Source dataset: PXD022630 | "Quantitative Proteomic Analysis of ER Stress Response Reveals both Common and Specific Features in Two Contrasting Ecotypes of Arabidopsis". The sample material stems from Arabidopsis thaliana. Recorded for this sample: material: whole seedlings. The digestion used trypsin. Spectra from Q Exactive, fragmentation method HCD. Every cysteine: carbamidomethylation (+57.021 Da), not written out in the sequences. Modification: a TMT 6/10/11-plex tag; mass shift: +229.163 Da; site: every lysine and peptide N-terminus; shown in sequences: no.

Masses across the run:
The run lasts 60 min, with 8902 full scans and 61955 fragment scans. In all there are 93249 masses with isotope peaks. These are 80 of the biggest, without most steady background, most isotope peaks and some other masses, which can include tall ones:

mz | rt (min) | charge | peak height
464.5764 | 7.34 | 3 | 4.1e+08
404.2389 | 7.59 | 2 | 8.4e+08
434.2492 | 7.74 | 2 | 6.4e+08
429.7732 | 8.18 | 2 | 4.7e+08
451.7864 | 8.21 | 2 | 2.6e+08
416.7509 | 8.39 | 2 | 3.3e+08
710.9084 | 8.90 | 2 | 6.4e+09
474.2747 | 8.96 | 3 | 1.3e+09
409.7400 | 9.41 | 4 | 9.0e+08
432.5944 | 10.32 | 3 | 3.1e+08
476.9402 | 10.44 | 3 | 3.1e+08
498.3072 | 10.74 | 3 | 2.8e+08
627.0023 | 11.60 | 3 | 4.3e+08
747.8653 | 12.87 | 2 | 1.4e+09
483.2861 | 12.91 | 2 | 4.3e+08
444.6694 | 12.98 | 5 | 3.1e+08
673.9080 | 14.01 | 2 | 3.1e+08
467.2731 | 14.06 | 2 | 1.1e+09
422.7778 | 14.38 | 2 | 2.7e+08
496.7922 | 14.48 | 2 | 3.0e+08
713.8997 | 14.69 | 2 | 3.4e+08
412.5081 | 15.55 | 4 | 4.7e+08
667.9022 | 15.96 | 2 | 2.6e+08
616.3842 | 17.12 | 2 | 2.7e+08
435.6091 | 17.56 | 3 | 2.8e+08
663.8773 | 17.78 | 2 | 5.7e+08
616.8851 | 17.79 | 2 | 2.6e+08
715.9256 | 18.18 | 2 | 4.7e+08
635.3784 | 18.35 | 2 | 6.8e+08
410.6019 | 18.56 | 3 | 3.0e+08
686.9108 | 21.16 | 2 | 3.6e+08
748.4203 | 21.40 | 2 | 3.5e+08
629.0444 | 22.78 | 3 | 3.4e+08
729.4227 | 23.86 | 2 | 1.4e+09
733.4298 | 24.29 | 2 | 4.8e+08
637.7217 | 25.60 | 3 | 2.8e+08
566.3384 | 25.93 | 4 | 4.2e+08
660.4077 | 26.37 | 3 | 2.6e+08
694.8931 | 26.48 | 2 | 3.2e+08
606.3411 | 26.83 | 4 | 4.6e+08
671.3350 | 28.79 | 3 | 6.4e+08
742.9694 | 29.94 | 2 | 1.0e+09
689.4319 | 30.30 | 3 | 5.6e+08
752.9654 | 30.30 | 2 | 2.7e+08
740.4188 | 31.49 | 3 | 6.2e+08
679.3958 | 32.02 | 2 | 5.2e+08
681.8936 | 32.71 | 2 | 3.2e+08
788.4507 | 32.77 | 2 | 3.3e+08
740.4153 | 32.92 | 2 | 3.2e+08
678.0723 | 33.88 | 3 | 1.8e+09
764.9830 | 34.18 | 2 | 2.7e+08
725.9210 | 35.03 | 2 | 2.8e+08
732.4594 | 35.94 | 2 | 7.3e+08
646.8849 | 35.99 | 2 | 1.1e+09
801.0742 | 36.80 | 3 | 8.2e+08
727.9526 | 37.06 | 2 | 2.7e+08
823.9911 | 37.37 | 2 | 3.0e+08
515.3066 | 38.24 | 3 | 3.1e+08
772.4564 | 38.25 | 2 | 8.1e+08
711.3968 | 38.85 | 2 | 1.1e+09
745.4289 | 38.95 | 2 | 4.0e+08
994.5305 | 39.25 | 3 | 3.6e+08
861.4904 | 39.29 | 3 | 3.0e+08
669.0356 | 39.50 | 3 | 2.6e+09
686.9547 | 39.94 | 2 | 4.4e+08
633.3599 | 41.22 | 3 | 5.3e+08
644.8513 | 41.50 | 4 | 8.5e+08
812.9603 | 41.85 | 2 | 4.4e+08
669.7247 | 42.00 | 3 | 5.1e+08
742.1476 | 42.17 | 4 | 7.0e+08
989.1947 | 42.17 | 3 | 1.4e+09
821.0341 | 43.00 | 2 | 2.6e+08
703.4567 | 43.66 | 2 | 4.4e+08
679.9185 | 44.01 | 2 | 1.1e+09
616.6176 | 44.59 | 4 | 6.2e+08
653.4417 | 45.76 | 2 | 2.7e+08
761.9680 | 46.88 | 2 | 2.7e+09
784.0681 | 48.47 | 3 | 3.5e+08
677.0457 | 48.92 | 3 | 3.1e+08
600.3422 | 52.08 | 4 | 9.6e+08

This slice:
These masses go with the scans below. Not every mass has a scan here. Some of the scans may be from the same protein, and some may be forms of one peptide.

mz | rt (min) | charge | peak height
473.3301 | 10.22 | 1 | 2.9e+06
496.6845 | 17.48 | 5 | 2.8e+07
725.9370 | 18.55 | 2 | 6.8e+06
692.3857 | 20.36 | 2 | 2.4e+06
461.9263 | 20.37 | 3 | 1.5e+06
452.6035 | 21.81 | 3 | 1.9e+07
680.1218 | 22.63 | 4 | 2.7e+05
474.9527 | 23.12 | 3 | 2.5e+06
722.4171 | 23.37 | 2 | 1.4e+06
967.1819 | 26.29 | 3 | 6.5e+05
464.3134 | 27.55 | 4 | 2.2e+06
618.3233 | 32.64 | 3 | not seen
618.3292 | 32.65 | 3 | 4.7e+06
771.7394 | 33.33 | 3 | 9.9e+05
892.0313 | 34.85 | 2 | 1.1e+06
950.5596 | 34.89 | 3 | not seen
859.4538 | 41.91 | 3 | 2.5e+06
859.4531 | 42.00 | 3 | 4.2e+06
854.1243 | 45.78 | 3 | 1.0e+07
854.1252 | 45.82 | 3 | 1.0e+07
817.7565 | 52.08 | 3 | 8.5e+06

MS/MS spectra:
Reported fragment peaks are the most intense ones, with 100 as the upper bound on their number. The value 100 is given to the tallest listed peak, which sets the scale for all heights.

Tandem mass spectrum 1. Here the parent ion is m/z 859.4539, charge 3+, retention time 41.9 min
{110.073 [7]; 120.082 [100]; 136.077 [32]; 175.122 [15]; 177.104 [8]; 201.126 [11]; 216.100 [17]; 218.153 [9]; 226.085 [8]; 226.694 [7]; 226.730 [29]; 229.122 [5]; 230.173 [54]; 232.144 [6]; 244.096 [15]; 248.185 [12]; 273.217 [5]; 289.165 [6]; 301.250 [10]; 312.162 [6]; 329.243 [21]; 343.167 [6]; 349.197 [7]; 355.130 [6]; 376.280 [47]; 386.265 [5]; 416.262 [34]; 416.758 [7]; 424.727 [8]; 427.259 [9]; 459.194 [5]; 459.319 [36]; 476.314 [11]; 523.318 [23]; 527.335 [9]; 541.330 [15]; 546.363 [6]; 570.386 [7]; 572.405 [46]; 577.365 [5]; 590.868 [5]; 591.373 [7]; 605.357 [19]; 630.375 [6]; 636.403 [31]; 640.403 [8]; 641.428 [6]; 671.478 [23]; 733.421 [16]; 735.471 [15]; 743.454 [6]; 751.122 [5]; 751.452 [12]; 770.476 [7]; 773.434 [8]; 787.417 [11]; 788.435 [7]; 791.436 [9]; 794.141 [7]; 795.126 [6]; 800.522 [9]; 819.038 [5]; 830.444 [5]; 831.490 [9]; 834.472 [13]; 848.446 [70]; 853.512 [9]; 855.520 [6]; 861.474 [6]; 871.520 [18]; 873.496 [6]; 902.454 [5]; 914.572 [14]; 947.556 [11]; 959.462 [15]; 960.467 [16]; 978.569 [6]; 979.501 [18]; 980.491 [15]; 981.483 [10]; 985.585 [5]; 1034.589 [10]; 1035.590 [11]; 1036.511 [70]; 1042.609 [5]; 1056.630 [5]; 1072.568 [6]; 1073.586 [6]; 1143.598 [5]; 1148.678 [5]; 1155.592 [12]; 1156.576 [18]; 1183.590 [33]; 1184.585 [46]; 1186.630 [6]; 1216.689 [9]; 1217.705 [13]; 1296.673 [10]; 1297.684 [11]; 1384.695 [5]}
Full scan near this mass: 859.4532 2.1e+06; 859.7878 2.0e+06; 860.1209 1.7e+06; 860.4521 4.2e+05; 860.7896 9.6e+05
What it could be:
- VFEQDMGFLSSQNEVLM[Oxidation]K (0.99)
Fragment matches: 120.082 (imm F); 230.173 (intact tag); 301.250 (a1); 329.243 (b1); 343.167 (int NEV); 376.280 (y1); 459.194 (int SQNE); 459.319 (y2-CH4SO); 476.314 (b2); 523.318 (y2); 572.405 (y3-CH4SO); 577.365 (a3); 605.357 (b3); 636.403 (y3); 671.478 (y4-CH4SO); 733.421 (b4); 735.471 (y4); 800.522 (y5-CH4SO); 830.444 (b5-H2O); 848.446 (b5); 914.572 (y6-CH4SO); 978.569 (y6); 979.501 (b6); 980.491 (b6 isotope); 981.483 (b6 2nd isotope); 1036.511 (b7); 1155.592 (a8); 1183.590 (b8); 1184.585 (b8 isotope); 1216.689 (y9-CH4SO); 1217.705 (y9-CH4SO isotope); 1296.673 (b9); 1297.684 (b9 isotope)

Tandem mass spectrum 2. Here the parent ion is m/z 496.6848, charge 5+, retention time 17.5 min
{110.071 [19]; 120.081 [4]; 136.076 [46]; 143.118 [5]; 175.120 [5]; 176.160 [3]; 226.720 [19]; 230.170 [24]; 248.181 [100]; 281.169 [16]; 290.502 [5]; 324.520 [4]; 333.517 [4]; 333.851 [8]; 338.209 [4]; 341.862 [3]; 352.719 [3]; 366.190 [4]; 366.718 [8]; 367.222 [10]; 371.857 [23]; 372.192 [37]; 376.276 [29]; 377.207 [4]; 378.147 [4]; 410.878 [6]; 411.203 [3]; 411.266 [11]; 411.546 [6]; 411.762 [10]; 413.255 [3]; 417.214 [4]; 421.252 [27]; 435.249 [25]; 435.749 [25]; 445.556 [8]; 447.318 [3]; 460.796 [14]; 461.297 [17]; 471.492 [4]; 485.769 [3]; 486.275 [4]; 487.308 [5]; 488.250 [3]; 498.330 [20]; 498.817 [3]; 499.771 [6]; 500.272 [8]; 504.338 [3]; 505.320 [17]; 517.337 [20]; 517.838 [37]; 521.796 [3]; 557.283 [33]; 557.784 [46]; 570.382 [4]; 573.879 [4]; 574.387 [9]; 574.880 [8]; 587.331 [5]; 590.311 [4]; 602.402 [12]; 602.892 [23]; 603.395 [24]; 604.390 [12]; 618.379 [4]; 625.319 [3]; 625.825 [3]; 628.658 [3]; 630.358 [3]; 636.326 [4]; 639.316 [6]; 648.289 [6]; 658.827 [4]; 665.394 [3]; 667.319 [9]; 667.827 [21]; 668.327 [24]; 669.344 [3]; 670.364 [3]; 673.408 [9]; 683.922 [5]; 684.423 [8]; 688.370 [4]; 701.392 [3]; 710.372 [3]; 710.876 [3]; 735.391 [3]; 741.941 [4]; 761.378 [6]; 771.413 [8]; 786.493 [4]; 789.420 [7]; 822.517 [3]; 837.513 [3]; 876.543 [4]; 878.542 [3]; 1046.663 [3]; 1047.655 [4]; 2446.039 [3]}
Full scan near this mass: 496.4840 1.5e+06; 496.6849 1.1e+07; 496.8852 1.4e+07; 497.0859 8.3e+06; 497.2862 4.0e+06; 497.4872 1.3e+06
What it could be: no confident match

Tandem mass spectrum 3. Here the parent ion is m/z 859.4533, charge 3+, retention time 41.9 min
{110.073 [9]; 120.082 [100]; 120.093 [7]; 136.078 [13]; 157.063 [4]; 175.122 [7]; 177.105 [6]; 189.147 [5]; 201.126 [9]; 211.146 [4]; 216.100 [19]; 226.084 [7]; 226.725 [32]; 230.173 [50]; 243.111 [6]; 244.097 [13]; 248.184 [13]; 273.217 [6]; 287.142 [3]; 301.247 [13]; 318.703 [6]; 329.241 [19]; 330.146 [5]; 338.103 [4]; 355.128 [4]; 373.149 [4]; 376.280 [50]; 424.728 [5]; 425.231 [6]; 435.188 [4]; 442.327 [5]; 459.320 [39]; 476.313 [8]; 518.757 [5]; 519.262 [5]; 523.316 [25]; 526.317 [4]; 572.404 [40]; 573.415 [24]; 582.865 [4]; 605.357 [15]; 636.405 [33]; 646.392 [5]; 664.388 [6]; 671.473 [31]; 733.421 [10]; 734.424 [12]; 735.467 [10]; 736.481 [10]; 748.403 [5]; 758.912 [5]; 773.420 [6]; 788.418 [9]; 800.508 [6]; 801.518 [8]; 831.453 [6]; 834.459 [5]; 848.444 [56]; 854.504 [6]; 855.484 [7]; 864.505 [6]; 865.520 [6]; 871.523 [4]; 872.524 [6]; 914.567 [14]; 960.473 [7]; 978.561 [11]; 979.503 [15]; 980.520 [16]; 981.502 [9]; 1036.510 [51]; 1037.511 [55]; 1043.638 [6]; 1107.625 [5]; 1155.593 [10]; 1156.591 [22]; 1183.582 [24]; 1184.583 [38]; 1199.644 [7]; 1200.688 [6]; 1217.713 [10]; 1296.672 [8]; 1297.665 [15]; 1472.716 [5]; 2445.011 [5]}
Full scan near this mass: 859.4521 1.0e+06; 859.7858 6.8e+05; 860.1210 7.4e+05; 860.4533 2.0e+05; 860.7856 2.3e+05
Same precursor as scan 1 and at about the same time. Recurring here: that scan's b7, b8, b9, y1, y2, y3, y4 and y6.
What it could be:
- VFEQDMGFLSSQNEVLM[Oxidation]K (0.99)
Fragment matches: 120.082 (imm F); 230.173 (intact tag); 301.247 (a1); 318.703 (y3++); 329.241 (b1); 330.146 (int SQN); 376.280 (y1); 459.320 (y2-CH4SO); 476.313 (b2); 523.316 (y2); 572.404 (y3-CH4SO); 573.415 (y3-CH4SO isotope); 605.357 (b3); 636.405 (y3); 671.473 (y4-CH4SO); 733.421 (b4); 735.467 (y4); 800.508 (y5-CH4SO); 848.444 (b5); 864.505 (y5); 865.520 (y5 isotope); 914.567 (y6-CH4SO); 978.561 (y6); 979.503 (b6); 980.520 (b6 isotope); 1036.510 (b7); 1037.511 (b7 isotope); 1155.593 (a8); 1183.582 (b8); 1296.672 (b9)

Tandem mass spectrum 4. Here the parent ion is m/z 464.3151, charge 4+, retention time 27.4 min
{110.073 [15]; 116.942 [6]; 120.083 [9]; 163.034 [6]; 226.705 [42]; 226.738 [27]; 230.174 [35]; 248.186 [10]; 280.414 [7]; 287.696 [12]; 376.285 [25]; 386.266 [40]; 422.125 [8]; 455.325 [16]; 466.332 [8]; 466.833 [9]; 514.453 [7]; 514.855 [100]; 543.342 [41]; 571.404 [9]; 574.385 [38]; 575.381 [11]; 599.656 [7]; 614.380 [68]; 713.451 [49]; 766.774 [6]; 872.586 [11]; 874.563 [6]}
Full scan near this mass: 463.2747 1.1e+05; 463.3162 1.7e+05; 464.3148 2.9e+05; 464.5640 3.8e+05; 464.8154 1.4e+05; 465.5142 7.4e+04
What it could be:
- AIEAVLPKPTK (0.99)
Fragment matches: 230.174 (intact tag); 287.696 (y3++); 376.285 (y1); 455.325 (int PK); 466.332 (y4++); 466.833 (y4++ isotope); 514.855 (y5++); 543.342 (b3); 574.385 (y3); 575.381 (y3 isotope); 614.380 (b4); 713.451 (b5)

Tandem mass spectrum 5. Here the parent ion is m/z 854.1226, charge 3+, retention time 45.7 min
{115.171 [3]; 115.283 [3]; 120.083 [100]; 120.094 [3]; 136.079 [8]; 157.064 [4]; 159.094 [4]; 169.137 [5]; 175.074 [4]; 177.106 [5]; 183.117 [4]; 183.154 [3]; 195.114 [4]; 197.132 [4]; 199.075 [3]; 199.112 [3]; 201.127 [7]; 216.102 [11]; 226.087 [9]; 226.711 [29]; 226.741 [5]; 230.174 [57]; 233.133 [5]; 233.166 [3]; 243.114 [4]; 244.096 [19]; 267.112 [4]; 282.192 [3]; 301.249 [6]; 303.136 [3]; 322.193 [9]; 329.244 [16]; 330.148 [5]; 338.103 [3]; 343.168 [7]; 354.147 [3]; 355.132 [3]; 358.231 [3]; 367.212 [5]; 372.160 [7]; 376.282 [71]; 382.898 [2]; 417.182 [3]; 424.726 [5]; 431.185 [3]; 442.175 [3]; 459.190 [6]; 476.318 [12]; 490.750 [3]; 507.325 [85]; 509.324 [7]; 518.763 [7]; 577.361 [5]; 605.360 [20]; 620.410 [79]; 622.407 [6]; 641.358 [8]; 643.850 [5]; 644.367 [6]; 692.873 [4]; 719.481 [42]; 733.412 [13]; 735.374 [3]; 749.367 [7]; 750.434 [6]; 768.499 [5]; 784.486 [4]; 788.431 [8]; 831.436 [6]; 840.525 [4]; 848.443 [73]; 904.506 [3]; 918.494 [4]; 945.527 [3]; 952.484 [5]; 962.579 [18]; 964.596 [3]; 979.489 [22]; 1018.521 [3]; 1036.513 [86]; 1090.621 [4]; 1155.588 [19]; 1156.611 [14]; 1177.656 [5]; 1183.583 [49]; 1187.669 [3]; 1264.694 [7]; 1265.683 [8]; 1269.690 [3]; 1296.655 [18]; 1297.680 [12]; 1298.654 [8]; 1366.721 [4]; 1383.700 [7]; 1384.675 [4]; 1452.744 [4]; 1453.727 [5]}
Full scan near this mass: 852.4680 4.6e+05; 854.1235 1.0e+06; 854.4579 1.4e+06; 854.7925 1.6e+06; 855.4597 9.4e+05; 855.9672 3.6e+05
Relative to scan 3, the neutral mass is about 15.99 Da lighter. Shared peaks include that scan's b3, b4, b5, b6, b7, b8, b9 and y1. Shifted by that mass: scan 3's y2 to 507.325, y3 to 620.410, y4 to 719.481, y6 to 962.579.
What it could be:
- VFEQDMGFLSSQNEVLMK (0.99)
Fragment matches: 120.083 (imm F); 157.064 (int SS-H2O); 175.074 (int SS); 183.117 (int LS-H2O); 201.127 (int LS); 216.102 (int SQ); 230.174 (intact tag); 243.114 (int QN); 244.096 (int QD); 301.249 (a1); 303.136 (int SSQ); 329.244 (b1); 330.148 (int SQN); 343.168 (int NEV); 354.147 (int QNE-H2O); 372.160 (int QNE); 376.282 (y1); 417.182 (int SSQN); 459.190 (int SQNE); 476.318 (b2); 507.325 (y2); 577.361 (a3); 605.360 (b3); 620.410 (y3); 719.481 (y4); 733.412 (b4); 848.443 (b5); 962.579 (y6); 979.489 (b6); 1036.513 (b7); 1090.621 (y7); 1155.588 (a8); 1156.611 (a8 isotope); 1177.656 (y8); 1183.583 (b8); 1264.694 (y9); 1265.683 (y9 isotope); 1296.655 (b9); 1297.680 (b9 isotope); 1383.700 (b10); 1452.744 (b11-H2O); 1453.727 (b11-NH3)

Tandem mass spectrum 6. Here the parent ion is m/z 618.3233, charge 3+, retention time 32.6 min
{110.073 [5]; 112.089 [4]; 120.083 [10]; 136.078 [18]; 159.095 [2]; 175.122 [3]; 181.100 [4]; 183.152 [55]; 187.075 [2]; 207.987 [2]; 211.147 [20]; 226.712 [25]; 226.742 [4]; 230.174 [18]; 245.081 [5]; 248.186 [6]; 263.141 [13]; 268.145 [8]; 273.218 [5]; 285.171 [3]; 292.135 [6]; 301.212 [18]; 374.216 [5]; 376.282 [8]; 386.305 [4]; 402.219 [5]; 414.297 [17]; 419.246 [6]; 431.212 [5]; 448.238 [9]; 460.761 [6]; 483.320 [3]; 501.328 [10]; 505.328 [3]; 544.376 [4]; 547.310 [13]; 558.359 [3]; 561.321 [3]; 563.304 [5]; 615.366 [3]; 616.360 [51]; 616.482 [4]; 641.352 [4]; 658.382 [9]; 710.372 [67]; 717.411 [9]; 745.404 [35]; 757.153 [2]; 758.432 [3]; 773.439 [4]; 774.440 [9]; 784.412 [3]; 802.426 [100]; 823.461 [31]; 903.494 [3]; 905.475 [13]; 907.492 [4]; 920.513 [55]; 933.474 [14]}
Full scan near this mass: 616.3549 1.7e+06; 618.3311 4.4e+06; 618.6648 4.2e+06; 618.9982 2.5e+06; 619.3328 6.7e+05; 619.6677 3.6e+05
What it could be:
- AISDEGMPIYQRPF (0.90)
Fragment matches: 112.089 (imm R-NH3); 120.083 (imm F); 136.078 (imm Y); 183.152 (int PI-CO); 187.075 (int EG); 211.147 (int PI); 230.174 (intact tag); 245.081 (int DE); 263.141 (y2); 273.218 (a1); 285.171 (int QR); 292.135 (int YQ); 301.212 (b1); 374.216 (int PIY); 386.305 (a2); 402.219 (y3-NH3); 414.297 (b2); 419.246 (y3); 448.238 (int YQR); 460.761 (y7++); 483.320 (b3-H2O); 501.328 (b3); 547.310 (y4); 561.321 (int IYQR); 616.360 (b4); 658.382 (int PIYQR); 710.372 (y5); 717.411 (a5); 745.404 (b5); 774.440 (a6); 784.412 (b6-H2O); 802.426 (b6); 823.461 (y6); 903.494 (y7-NH3); 905.475 (a7); 920.513 (y7); 933.474 (b7)

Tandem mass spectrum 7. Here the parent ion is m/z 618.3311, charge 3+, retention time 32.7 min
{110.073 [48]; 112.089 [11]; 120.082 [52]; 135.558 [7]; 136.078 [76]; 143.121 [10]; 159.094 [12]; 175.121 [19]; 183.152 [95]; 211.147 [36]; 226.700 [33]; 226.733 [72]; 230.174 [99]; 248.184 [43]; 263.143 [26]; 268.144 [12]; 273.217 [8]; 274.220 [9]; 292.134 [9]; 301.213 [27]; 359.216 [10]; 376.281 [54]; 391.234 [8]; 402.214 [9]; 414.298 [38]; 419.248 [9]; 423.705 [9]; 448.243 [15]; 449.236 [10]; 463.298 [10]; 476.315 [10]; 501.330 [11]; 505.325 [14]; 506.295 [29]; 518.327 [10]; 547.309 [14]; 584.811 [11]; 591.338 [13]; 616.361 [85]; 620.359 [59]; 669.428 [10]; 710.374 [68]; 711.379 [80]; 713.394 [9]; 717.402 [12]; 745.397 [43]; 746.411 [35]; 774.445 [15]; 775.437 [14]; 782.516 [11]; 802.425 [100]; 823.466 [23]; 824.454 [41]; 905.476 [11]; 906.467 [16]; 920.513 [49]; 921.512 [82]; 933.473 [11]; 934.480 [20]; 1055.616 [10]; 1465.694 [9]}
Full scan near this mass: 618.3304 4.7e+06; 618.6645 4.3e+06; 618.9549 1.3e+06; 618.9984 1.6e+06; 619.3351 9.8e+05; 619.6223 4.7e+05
Same precursor as scan 6 and at about the same time. Recurring here: that scan's b6, b7, y2, y3, y4, y5, y6 and y7.
What it could be:
- AISDEGMPIYQRPF (0.99)
Fragment matches: 112.089 (imm R-NH3); 120.082 (imm F); 136.078 (imm Y); 230.174 (intact tag); 263.143 (y2); 273.217 (a1); 301.213 (b1); 414.298 (b2); 419.248 (y3); 448.243 (int YQR); 501.330 (b3); 547.309 (y4); 616.361 (b4); 710.374 (y5); 802.425 (b6); 823.466 (y6); 905.476 (a7); 920.513 (y7); 933.473 (b7)

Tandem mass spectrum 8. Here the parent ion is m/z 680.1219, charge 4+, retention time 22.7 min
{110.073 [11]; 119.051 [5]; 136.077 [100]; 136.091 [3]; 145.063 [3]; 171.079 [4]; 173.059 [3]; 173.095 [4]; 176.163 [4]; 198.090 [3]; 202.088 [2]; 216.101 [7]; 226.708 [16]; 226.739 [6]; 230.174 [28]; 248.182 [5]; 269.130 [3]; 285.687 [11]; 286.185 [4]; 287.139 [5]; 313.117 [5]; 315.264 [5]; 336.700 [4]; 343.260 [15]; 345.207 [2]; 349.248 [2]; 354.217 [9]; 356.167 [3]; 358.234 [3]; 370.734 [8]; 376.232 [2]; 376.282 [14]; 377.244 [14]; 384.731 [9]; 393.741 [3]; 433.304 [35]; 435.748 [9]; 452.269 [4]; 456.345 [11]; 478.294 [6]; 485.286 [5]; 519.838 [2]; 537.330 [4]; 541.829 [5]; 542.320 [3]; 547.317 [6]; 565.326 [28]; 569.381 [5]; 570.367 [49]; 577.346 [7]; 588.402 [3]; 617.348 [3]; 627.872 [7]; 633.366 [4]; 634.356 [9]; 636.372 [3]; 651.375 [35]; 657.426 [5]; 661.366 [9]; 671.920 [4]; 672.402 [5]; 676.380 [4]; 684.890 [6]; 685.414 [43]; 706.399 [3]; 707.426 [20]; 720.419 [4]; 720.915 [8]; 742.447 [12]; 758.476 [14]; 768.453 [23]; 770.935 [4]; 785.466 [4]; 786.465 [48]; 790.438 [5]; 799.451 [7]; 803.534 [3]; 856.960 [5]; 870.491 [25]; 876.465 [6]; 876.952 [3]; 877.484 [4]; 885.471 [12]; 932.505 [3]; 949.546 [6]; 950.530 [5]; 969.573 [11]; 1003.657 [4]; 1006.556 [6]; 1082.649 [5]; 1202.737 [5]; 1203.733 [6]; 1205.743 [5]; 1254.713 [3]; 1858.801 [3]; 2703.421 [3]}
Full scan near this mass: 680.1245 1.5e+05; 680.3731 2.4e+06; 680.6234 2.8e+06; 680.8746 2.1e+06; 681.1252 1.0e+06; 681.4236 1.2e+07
What it could be:
- ILDNTYGNGTANTALVYHHGK (0.99)
Fragment matches: 110.073 (imm H); 136.077 (imm Y); 173.095 (int TA); 198.090 (int NT-H2O); 216.101 (int NT); 230.174 (intact tag); 269.130 (int TAN-H2O); 285.687 (y3++); 286.185 (int TAL); 287.139 (int TAN); 315.264 (a1); 343.260 (b1); 354.217 (y4++); 376.232 (int LVY); 376.282 (y1); 433.304 (y2); 435.748 (y5++); 456.345 (b2); 485.286 (y6++); 541.829 (y7++); 570.367 (y3); 577.346 (y8++); 627.872 (y9++); 657.426 (a4); 676.380 (y10-NH3++); 684.890 (y10++); 685.414 (b4); 707.426 (y4); 720.419 (y11++); 758.476 (a5); 768.453 (b5-H2O); 770.935 (y12++); 786.465 (b5); 790.438 (y13-H2O++); 799.451 (y13++); 870.491 (y5); 876.465 (y15-NH3++); 876.952 (y15-NH3++ isotope); 932.505 (b6-NH3); 949.546 (b6); 969.573 (y6); 1006.556 (b7); 1082.649 (y7)

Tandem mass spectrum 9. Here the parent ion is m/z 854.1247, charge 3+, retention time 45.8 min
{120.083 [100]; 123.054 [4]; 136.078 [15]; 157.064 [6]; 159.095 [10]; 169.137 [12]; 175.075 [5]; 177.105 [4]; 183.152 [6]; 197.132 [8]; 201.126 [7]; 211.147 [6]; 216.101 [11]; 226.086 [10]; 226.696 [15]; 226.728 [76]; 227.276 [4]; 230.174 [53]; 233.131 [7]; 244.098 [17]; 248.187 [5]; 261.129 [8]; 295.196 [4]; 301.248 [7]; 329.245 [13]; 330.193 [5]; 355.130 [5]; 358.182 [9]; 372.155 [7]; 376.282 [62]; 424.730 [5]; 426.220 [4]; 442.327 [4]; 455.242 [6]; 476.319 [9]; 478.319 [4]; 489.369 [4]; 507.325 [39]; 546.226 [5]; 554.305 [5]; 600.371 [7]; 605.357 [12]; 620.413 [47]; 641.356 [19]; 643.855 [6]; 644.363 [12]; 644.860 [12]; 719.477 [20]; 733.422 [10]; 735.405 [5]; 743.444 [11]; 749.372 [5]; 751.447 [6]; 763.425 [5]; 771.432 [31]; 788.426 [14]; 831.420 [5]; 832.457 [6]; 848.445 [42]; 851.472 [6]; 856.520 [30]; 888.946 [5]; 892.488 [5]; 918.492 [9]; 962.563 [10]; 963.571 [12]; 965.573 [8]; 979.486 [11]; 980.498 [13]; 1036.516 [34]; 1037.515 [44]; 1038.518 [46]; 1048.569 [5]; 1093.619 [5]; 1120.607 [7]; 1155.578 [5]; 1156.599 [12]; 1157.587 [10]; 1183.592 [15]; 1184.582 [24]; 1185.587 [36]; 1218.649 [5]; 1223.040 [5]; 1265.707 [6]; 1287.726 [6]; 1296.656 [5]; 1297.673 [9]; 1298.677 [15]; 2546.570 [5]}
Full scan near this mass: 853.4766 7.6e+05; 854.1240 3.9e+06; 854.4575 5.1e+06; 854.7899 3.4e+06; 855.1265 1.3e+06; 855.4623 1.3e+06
The same precursor as scan 5 and at about the same time. Recurring here: that scan's b7, b8, b9, y1, y2, y3, y4 and y6.
What it could be:
- VFEQDMGFLSSQNEVLMK (0.99)
Fragment matches: 120.083 (imm F); 230.174 (intact tag); 301.248 (a1); 329.245 (b1); 372.155 (int QNE); 376.282 (y1); 476.319 (b2); 507.325 (y2); 605.357 (b3); 620.413 (y3); 719.477 (y4); 733.422 (b4); 831.420 (b5-NH3); 848.445 (b5); 962.563 (y6); 963.571 (y6 isotope); 979.486 (b6); 980.498 (b6 isotope); 1036.516 (b7); 1155.578 (a8); 1183.592 (b8); 1296.656 (b9)

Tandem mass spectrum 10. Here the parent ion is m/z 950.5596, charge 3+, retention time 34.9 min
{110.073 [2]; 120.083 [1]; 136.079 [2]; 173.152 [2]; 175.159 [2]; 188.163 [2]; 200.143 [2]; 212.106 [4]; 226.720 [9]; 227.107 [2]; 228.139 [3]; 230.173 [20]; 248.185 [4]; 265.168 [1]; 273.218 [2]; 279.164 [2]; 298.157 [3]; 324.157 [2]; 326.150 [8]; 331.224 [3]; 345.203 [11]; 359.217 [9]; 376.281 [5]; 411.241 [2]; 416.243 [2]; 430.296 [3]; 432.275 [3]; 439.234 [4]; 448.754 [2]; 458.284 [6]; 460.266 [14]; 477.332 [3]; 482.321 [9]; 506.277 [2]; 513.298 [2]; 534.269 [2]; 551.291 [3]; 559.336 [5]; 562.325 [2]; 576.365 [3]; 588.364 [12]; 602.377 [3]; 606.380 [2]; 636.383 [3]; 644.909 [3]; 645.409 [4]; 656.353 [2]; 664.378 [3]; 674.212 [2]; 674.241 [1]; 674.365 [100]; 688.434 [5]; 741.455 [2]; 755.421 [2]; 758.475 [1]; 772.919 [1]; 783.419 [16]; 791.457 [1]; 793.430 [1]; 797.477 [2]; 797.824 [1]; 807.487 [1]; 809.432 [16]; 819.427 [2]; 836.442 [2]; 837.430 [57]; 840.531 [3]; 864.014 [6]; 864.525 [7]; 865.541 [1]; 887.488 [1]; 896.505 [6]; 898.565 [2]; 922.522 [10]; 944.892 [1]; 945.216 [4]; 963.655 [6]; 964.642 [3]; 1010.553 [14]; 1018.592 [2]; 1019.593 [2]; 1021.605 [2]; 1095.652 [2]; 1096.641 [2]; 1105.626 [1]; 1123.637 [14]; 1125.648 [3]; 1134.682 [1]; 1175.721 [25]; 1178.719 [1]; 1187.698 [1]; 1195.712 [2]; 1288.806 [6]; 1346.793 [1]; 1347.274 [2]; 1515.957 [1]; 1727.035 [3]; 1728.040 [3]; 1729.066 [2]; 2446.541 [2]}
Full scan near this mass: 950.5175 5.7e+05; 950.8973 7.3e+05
What it could be:
- ETPPELNLPNNILPDKETK (0.99)
Fragment matches: 230.173 (intact tag); 324.157 (int PPE); 326.150 (int PNN); 331.224 (a1); 359.217 (b1); 376.281 (y1); 432.275 (a2); 439.234 (int NLPN); 460.266 (b2); 477.332 (y2); 482.321 (y4++); 551.291 (int PPELN); 588.364 (y6++); 606.380 (y3); 636.383 (y7-NH3++); 644.909 (y7++); 645.409 (y7++ isotope); 664.378 (int PPELNL); 755.421 (a5); 758.475 (y9++); 783.419 (b5); 797.477 (y17+++); 797.824 (y17+++ isotope); 864.014 (y11++); 864.525 (y11++ isotope); 896.505 (b6); 944.892 (prec-NH3+++); 945.216 (prec-NH3+++ isotope); 1010.553 (b7); 1095.652 (a8); 1096.641 (a8 isotope); 1105.626 (b8-H2O); 1123.637 (b8); 1175.721 (y6); 1195.712 (y17++); 1288.806 (y7); 1515.957 (y9); 1727.035 (y11); 1728.040 (y11 isotope); 1729.066 (y11 2nd isotope)

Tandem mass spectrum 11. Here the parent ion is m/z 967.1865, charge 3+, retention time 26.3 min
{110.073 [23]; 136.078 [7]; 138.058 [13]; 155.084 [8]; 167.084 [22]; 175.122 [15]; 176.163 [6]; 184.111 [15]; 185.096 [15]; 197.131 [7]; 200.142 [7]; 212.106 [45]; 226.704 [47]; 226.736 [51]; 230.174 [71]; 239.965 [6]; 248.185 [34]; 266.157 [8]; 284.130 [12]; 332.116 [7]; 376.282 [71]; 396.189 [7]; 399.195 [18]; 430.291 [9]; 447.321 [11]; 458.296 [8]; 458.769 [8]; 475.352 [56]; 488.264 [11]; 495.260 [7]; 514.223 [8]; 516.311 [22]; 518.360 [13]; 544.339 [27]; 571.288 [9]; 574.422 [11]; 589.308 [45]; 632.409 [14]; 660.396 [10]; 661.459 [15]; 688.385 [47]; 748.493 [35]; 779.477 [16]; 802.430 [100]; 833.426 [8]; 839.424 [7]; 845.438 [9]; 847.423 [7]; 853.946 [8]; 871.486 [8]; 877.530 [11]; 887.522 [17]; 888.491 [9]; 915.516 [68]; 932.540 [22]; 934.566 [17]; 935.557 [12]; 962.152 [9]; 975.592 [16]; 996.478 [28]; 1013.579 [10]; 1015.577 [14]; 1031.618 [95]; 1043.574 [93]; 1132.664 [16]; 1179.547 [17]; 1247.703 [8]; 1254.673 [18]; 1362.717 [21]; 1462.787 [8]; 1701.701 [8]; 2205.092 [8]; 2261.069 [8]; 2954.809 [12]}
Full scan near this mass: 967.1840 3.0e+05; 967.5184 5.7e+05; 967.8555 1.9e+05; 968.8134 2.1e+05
What it could be:
- EETVNLQPNPSVDDTPGESSVVK (0.99)
Fragment matches: 155.084 (int PG); 167.084 (int PS-H2O); 184.111 (int PN-CO); 185.096 (int PS); 212.106 (int PN); 230.174 (intact tag); 284.130 (int PGE); 332.116 (int DDT); 376.282 (y1); 396.189 (int PNPS); 399.195 (int PSVD); 458.769 (y7-H2O++); 475.352 (y2); 488.264 (b2); 495.260 (int PNPSV); 514.223 (int PSVDD); 516.311 (y8++); 574.422 (y3); 589.308 (b3); 660.396 (a4); 661.459 (y4); 688.385 (b4); 748.493 (y5); 802.430 (b5); 877.530 (y6); 887.522 (a6); 915.516 (b6); 934.566 (y7); 935.557 (y7 isotope); 1015.577 (a7); 1031.618 (y8); 1043.574 (b7); 1132.664 (y9); 1247.703 (y10); 1254.673 (b9); 1362.717 (y11)

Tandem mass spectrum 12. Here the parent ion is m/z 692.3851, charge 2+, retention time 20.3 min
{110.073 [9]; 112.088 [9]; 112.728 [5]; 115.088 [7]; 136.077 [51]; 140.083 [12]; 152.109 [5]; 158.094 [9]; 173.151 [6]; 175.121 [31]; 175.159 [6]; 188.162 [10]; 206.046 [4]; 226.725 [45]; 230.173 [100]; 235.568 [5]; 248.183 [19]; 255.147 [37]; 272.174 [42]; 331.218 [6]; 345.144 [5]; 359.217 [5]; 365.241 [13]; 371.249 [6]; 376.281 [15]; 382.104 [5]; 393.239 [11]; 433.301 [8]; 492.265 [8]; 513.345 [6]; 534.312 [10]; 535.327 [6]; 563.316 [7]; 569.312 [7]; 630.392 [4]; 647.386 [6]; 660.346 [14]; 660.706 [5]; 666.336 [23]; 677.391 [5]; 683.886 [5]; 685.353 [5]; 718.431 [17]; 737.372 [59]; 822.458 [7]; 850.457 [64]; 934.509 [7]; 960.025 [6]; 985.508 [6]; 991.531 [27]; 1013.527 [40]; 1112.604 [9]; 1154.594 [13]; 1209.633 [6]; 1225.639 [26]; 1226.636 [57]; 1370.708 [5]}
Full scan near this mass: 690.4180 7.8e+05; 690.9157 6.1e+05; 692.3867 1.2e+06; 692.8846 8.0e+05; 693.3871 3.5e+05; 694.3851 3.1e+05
What it could be:
- YGSEAIYVPR (0.99)
Fragment matches: 112.088 (imm R-NH3); 136.077 (imm Y); 158.094 (y1-NH3); 175.121 (y1); 230.173 (intact tag); 255.147 (y2-NH3); 272.174 (y2); 345.144 (int GSEA); 365.241 (a1); 371.249 (y3); 393.239 (b1); 534.312 (y4); 647.386 (y5); 666.336 (b4); 718.431 (y6); 737.372 (b5); 822.458 (a6); 850.457 (b6); 934.509 (y8); 991.531 (y9); 1013.527 (b7); 1112.604 (b8); 1209.633 (b9)

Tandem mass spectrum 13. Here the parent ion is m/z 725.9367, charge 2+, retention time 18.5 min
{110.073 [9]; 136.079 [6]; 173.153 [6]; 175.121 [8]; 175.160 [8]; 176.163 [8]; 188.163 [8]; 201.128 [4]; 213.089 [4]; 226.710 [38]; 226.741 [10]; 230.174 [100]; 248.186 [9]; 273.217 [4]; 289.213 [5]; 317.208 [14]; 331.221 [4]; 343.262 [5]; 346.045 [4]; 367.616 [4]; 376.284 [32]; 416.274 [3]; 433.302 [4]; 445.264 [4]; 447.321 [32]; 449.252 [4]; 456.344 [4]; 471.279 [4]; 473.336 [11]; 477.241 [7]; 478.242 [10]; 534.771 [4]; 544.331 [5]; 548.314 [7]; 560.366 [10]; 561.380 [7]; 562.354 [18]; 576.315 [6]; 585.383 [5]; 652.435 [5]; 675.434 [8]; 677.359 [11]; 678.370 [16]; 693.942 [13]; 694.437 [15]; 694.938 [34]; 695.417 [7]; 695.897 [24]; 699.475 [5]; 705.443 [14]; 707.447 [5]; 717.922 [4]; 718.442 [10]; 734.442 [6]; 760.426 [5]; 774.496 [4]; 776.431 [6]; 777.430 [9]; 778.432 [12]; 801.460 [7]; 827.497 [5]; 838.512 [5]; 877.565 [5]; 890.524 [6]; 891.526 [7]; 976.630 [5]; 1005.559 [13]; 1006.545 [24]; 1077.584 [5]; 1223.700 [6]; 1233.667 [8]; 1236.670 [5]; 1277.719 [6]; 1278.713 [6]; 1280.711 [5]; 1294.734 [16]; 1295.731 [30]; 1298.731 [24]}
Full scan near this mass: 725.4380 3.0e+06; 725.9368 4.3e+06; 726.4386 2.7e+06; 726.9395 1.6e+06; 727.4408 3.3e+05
What it could be:
- SCVTVIDAK (0.99)
Fragment matches: 230.174 (intact tag); 289.213 (a1); 317.208 (b1); 376.284 (y1); 447.321 (y2); 449.252 (a2); 477.241 (b2); 544.331 (y3-H2O); 548.314 (a3); 562.354 (y3); 576.315 (b3); 675.434 (y4); 677.359 (b4); 774.496 (y5); 776.431 (b5)

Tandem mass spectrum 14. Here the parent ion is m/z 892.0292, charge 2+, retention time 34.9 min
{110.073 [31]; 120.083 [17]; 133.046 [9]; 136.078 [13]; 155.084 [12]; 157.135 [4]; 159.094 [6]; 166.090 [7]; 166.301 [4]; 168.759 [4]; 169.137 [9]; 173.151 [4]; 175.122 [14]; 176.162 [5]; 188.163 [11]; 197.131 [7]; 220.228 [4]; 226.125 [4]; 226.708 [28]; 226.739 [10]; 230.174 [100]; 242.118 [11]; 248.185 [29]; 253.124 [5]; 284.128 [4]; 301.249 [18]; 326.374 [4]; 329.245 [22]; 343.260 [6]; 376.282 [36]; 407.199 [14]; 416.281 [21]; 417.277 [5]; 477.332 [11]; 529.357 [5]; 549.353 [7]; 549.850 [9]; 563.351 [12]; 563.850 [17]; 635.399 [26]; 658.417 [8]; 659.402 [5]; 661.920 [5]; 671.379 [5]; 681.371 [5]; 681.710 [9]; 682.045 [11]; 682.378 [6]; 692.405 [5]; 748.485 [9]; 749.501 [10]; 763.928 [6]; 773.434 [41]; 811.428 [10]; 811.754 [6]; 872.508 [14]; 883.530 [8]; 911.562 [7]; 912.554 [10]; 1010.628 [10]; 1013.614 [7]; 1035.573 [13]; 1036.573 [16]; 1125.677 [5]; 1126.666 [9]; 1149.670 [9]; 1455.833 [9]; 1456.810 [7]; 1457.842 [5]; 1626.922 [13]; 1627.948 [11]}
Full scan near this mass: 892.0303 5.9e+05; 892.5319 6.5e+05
What it could be:
- VSLEDVYLGTTK (0.99)
Fragment matches: 136.078 (imm Y); 230.174 (intact tag); 301.249 (a1); 329.245 (b1); 376.282 (y1); 416.281 (b2); 417.277 (b2 isotope); 477.332 (y2); 529.357 (b3); 563.351 (y8++); 635.399 (y4); 658.417 (b4); 748.485 (y5); 773.434 (b5); 872.508 (b6); 883.530 (prec-NH3++); 911.562 (y6); 1010.628 (y7); 1035.573 (b7); 1036.573 (b7 isotope); 1125.677 (y8)

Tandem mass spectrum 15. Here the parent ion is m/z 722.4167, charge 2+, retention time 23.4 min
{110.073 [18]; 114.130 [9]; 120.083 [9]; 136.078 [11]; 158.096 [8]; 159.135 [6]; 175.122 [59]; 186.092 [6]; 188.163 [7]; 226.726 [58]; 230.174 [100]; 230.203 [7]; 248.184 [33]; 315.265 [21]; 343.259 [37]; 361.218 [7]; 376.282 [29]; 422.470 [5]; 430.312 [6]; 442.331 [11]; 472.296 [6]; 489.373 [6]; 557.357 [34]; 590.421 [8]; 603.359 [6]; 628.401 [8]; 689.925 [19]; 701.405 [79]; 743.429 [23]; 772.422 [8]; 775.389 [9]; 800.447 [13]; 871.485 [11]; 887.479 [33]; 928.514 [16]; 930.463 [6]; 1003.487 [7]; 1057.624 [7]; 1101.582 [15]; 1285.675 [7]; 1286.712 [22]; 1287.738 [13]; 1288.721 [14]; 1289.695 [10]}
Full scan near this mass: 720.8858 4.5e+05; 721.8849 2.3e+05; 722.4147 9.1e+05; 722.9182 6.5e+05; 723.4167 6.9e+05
What it could be:
- LERDGAVEVAR (0.90)
Fragment matches: 158.096 (y1-NH3); 175.122 (y1); 230.174 (intact tag); 315.265 (a1); 343.259 (b1); 472.296 (b2); 628.401 (b3); 701.405 (y7); 743.429 (b4); 800.447 (b5); 871.485 (b6); 1101.582 (y10)

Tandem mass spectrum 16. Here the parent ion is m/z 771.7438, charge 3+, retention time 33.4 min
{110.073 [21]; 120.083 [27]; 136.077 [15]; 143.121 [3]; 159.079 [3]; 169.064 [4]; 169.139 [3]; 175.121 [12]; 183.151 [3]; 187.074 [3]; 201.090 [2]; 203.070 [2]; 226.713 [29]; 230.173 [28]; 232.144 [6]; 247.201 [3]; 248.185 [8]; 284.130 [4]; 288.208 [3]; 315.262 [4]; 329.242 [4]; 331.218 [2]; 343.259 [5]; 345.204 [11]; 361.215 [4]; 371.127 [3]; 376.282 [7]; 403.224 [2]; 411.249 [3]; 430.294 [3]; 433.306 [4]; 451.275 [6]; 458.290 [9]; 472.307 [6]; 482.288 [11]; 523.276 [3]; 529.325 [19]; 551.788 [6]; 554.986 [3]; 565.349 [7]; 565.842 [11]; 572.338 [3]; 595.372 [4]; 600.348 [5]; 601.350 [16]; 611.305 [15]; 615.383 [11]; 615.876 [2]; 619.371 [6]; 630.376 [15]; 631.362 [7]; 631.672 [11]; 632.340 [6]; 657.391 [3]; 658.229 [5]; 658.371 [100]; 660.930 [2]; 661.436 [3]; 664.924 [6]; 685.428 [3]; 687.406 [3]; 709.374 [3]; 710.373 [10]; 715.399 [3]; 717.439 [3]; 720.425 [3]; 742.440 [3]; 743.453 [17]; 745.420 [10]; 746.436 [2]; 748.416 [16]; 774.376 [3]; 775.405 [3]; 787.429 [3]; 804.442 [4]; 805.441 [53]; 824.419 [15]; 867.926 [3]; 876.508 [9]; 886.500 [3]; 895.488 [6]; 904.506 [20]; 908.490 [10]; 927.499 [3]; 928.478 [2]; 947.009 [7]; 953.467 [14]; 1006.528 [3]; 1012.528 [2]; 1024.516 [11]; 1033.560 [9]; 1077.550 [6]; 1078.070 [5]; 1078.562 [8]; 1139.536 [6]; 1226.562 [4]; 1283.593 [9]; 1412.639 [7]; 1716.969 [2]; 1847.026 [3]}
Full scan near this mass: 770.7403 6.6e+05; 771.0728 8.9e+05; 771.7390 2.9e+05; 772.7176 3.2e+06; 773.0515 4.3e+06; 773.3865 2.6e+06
What it could be:
- LECLYHGWQFEGEGK selected as M+2 (0.90)
- LECLYHGWQ[Deamidated]FEGEGK selected as M+1 (0.05)
The 1 Da shift has two readings: isotope or deamidation.
Fragment matches, taking the likeliest candidate: 110.073 (imm H); 120.083 (imm F); 136.077 (imm Y); 230.173 (intact tag); 315.262 (a1); 343.259 (b1); 376.282 (y1); 433.306 (y2); 472.307 (b2); 523.276 (b6++); 551.788 (b7++); 601.350 (y4-H2O); 619.371 (y4); 632.340 (b3); 745.420 (b4); 746.436 (b4 isotope); 748.416 (y5); 895.488 (y6); 908.490 (b5); 1006.528 (y7-NH3)

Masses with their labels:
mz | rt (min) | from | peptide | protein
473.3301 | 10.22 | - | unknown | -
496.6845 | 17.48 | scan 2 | unknown | -
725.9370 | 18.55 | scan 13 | SCVTVIDAK | CCD1
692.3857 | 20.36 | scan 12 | YGSEAIYVPR | CCD1
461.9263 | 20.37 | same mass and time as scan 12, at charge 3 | YGSEAIYVPR | CCD1
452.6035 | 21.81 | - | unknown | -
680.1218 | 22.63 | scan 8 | ILDNTYGNGTANTALVYHHGK | CCD1
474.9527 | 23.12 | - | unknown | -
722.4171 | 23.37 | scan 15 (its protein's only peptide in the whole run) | LERDGAVEVAR | DEP domain-containing protein (A0A178UZ02) (rests on one peptide)
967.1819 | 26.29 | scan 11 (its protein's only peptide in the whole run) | EETVNLQPNPSVDDTPGESSVVK | SWO1 (rests on one peptide)
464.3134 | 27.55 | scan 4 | AIEAVLPKPTK | ATJ2
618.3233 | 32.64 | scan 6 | AISDEGMPIYQRPF | ATJ2 (or a close relative)
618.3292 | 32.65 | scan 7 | AISDEGMPIYQRPF | ATJ2 (or a close relative)
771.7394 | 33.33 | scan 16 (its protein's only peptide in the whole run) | LECLYHGWQFEGEGK selected as M+2 | TIC55 (rests on one peptide)
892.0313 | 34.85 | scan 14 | VSLEDVYLGTTK | ATJ2
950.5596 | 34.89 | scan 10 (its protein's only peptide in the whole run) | ETPPELNLPNNILPDKETK | GAMMACA1 (rests on one peptide)
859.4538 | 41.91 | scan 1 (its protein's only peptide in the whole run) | VFEQDMGFLSSQNEVLM[Oxidation]K | TIC55 (rests on one peptide)
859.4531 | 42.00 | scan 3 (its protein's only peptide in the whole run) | VFEQDMGFLSSQNEVLM[Oxidation]K | TIC55 (rests on one peptide)
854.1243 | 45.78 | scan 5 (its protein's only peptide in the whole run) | VFEQDMGFLSSQNEVLMK | TIC55 (rests on one peptide)
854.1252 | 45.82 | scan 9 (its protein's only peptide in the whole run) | VFEQDMGFLSSQNEVLMK | TIC55 (rests on one peptide)
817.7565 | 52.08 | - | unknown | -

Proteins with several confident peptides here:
- Scans 1, 3, 5, 9 and 16: 2 peptides of Protein TIC 55, chloroplastic (TIC55, Q9SK50). These scans cover residues 146-160 and 359-376 of its 539 residues.
- Scans 4, 6, 7 and 14: 3 peptides of Chaperone protein dnaJ 2 (ATJ2, P42825). These scans cover residues 128-139, 317-330 and 354-364 of its 419 residues. 1 of the peptides could also come from a close relative.
- Scans 8, 12 and 13: 3 peptides of Carotenoid 9,10(9',10')-cleavage dioxygenase 1 (CCD1, O65572). These scans cover residues 162-182, 463-472 and 494-502 of its 538 residues.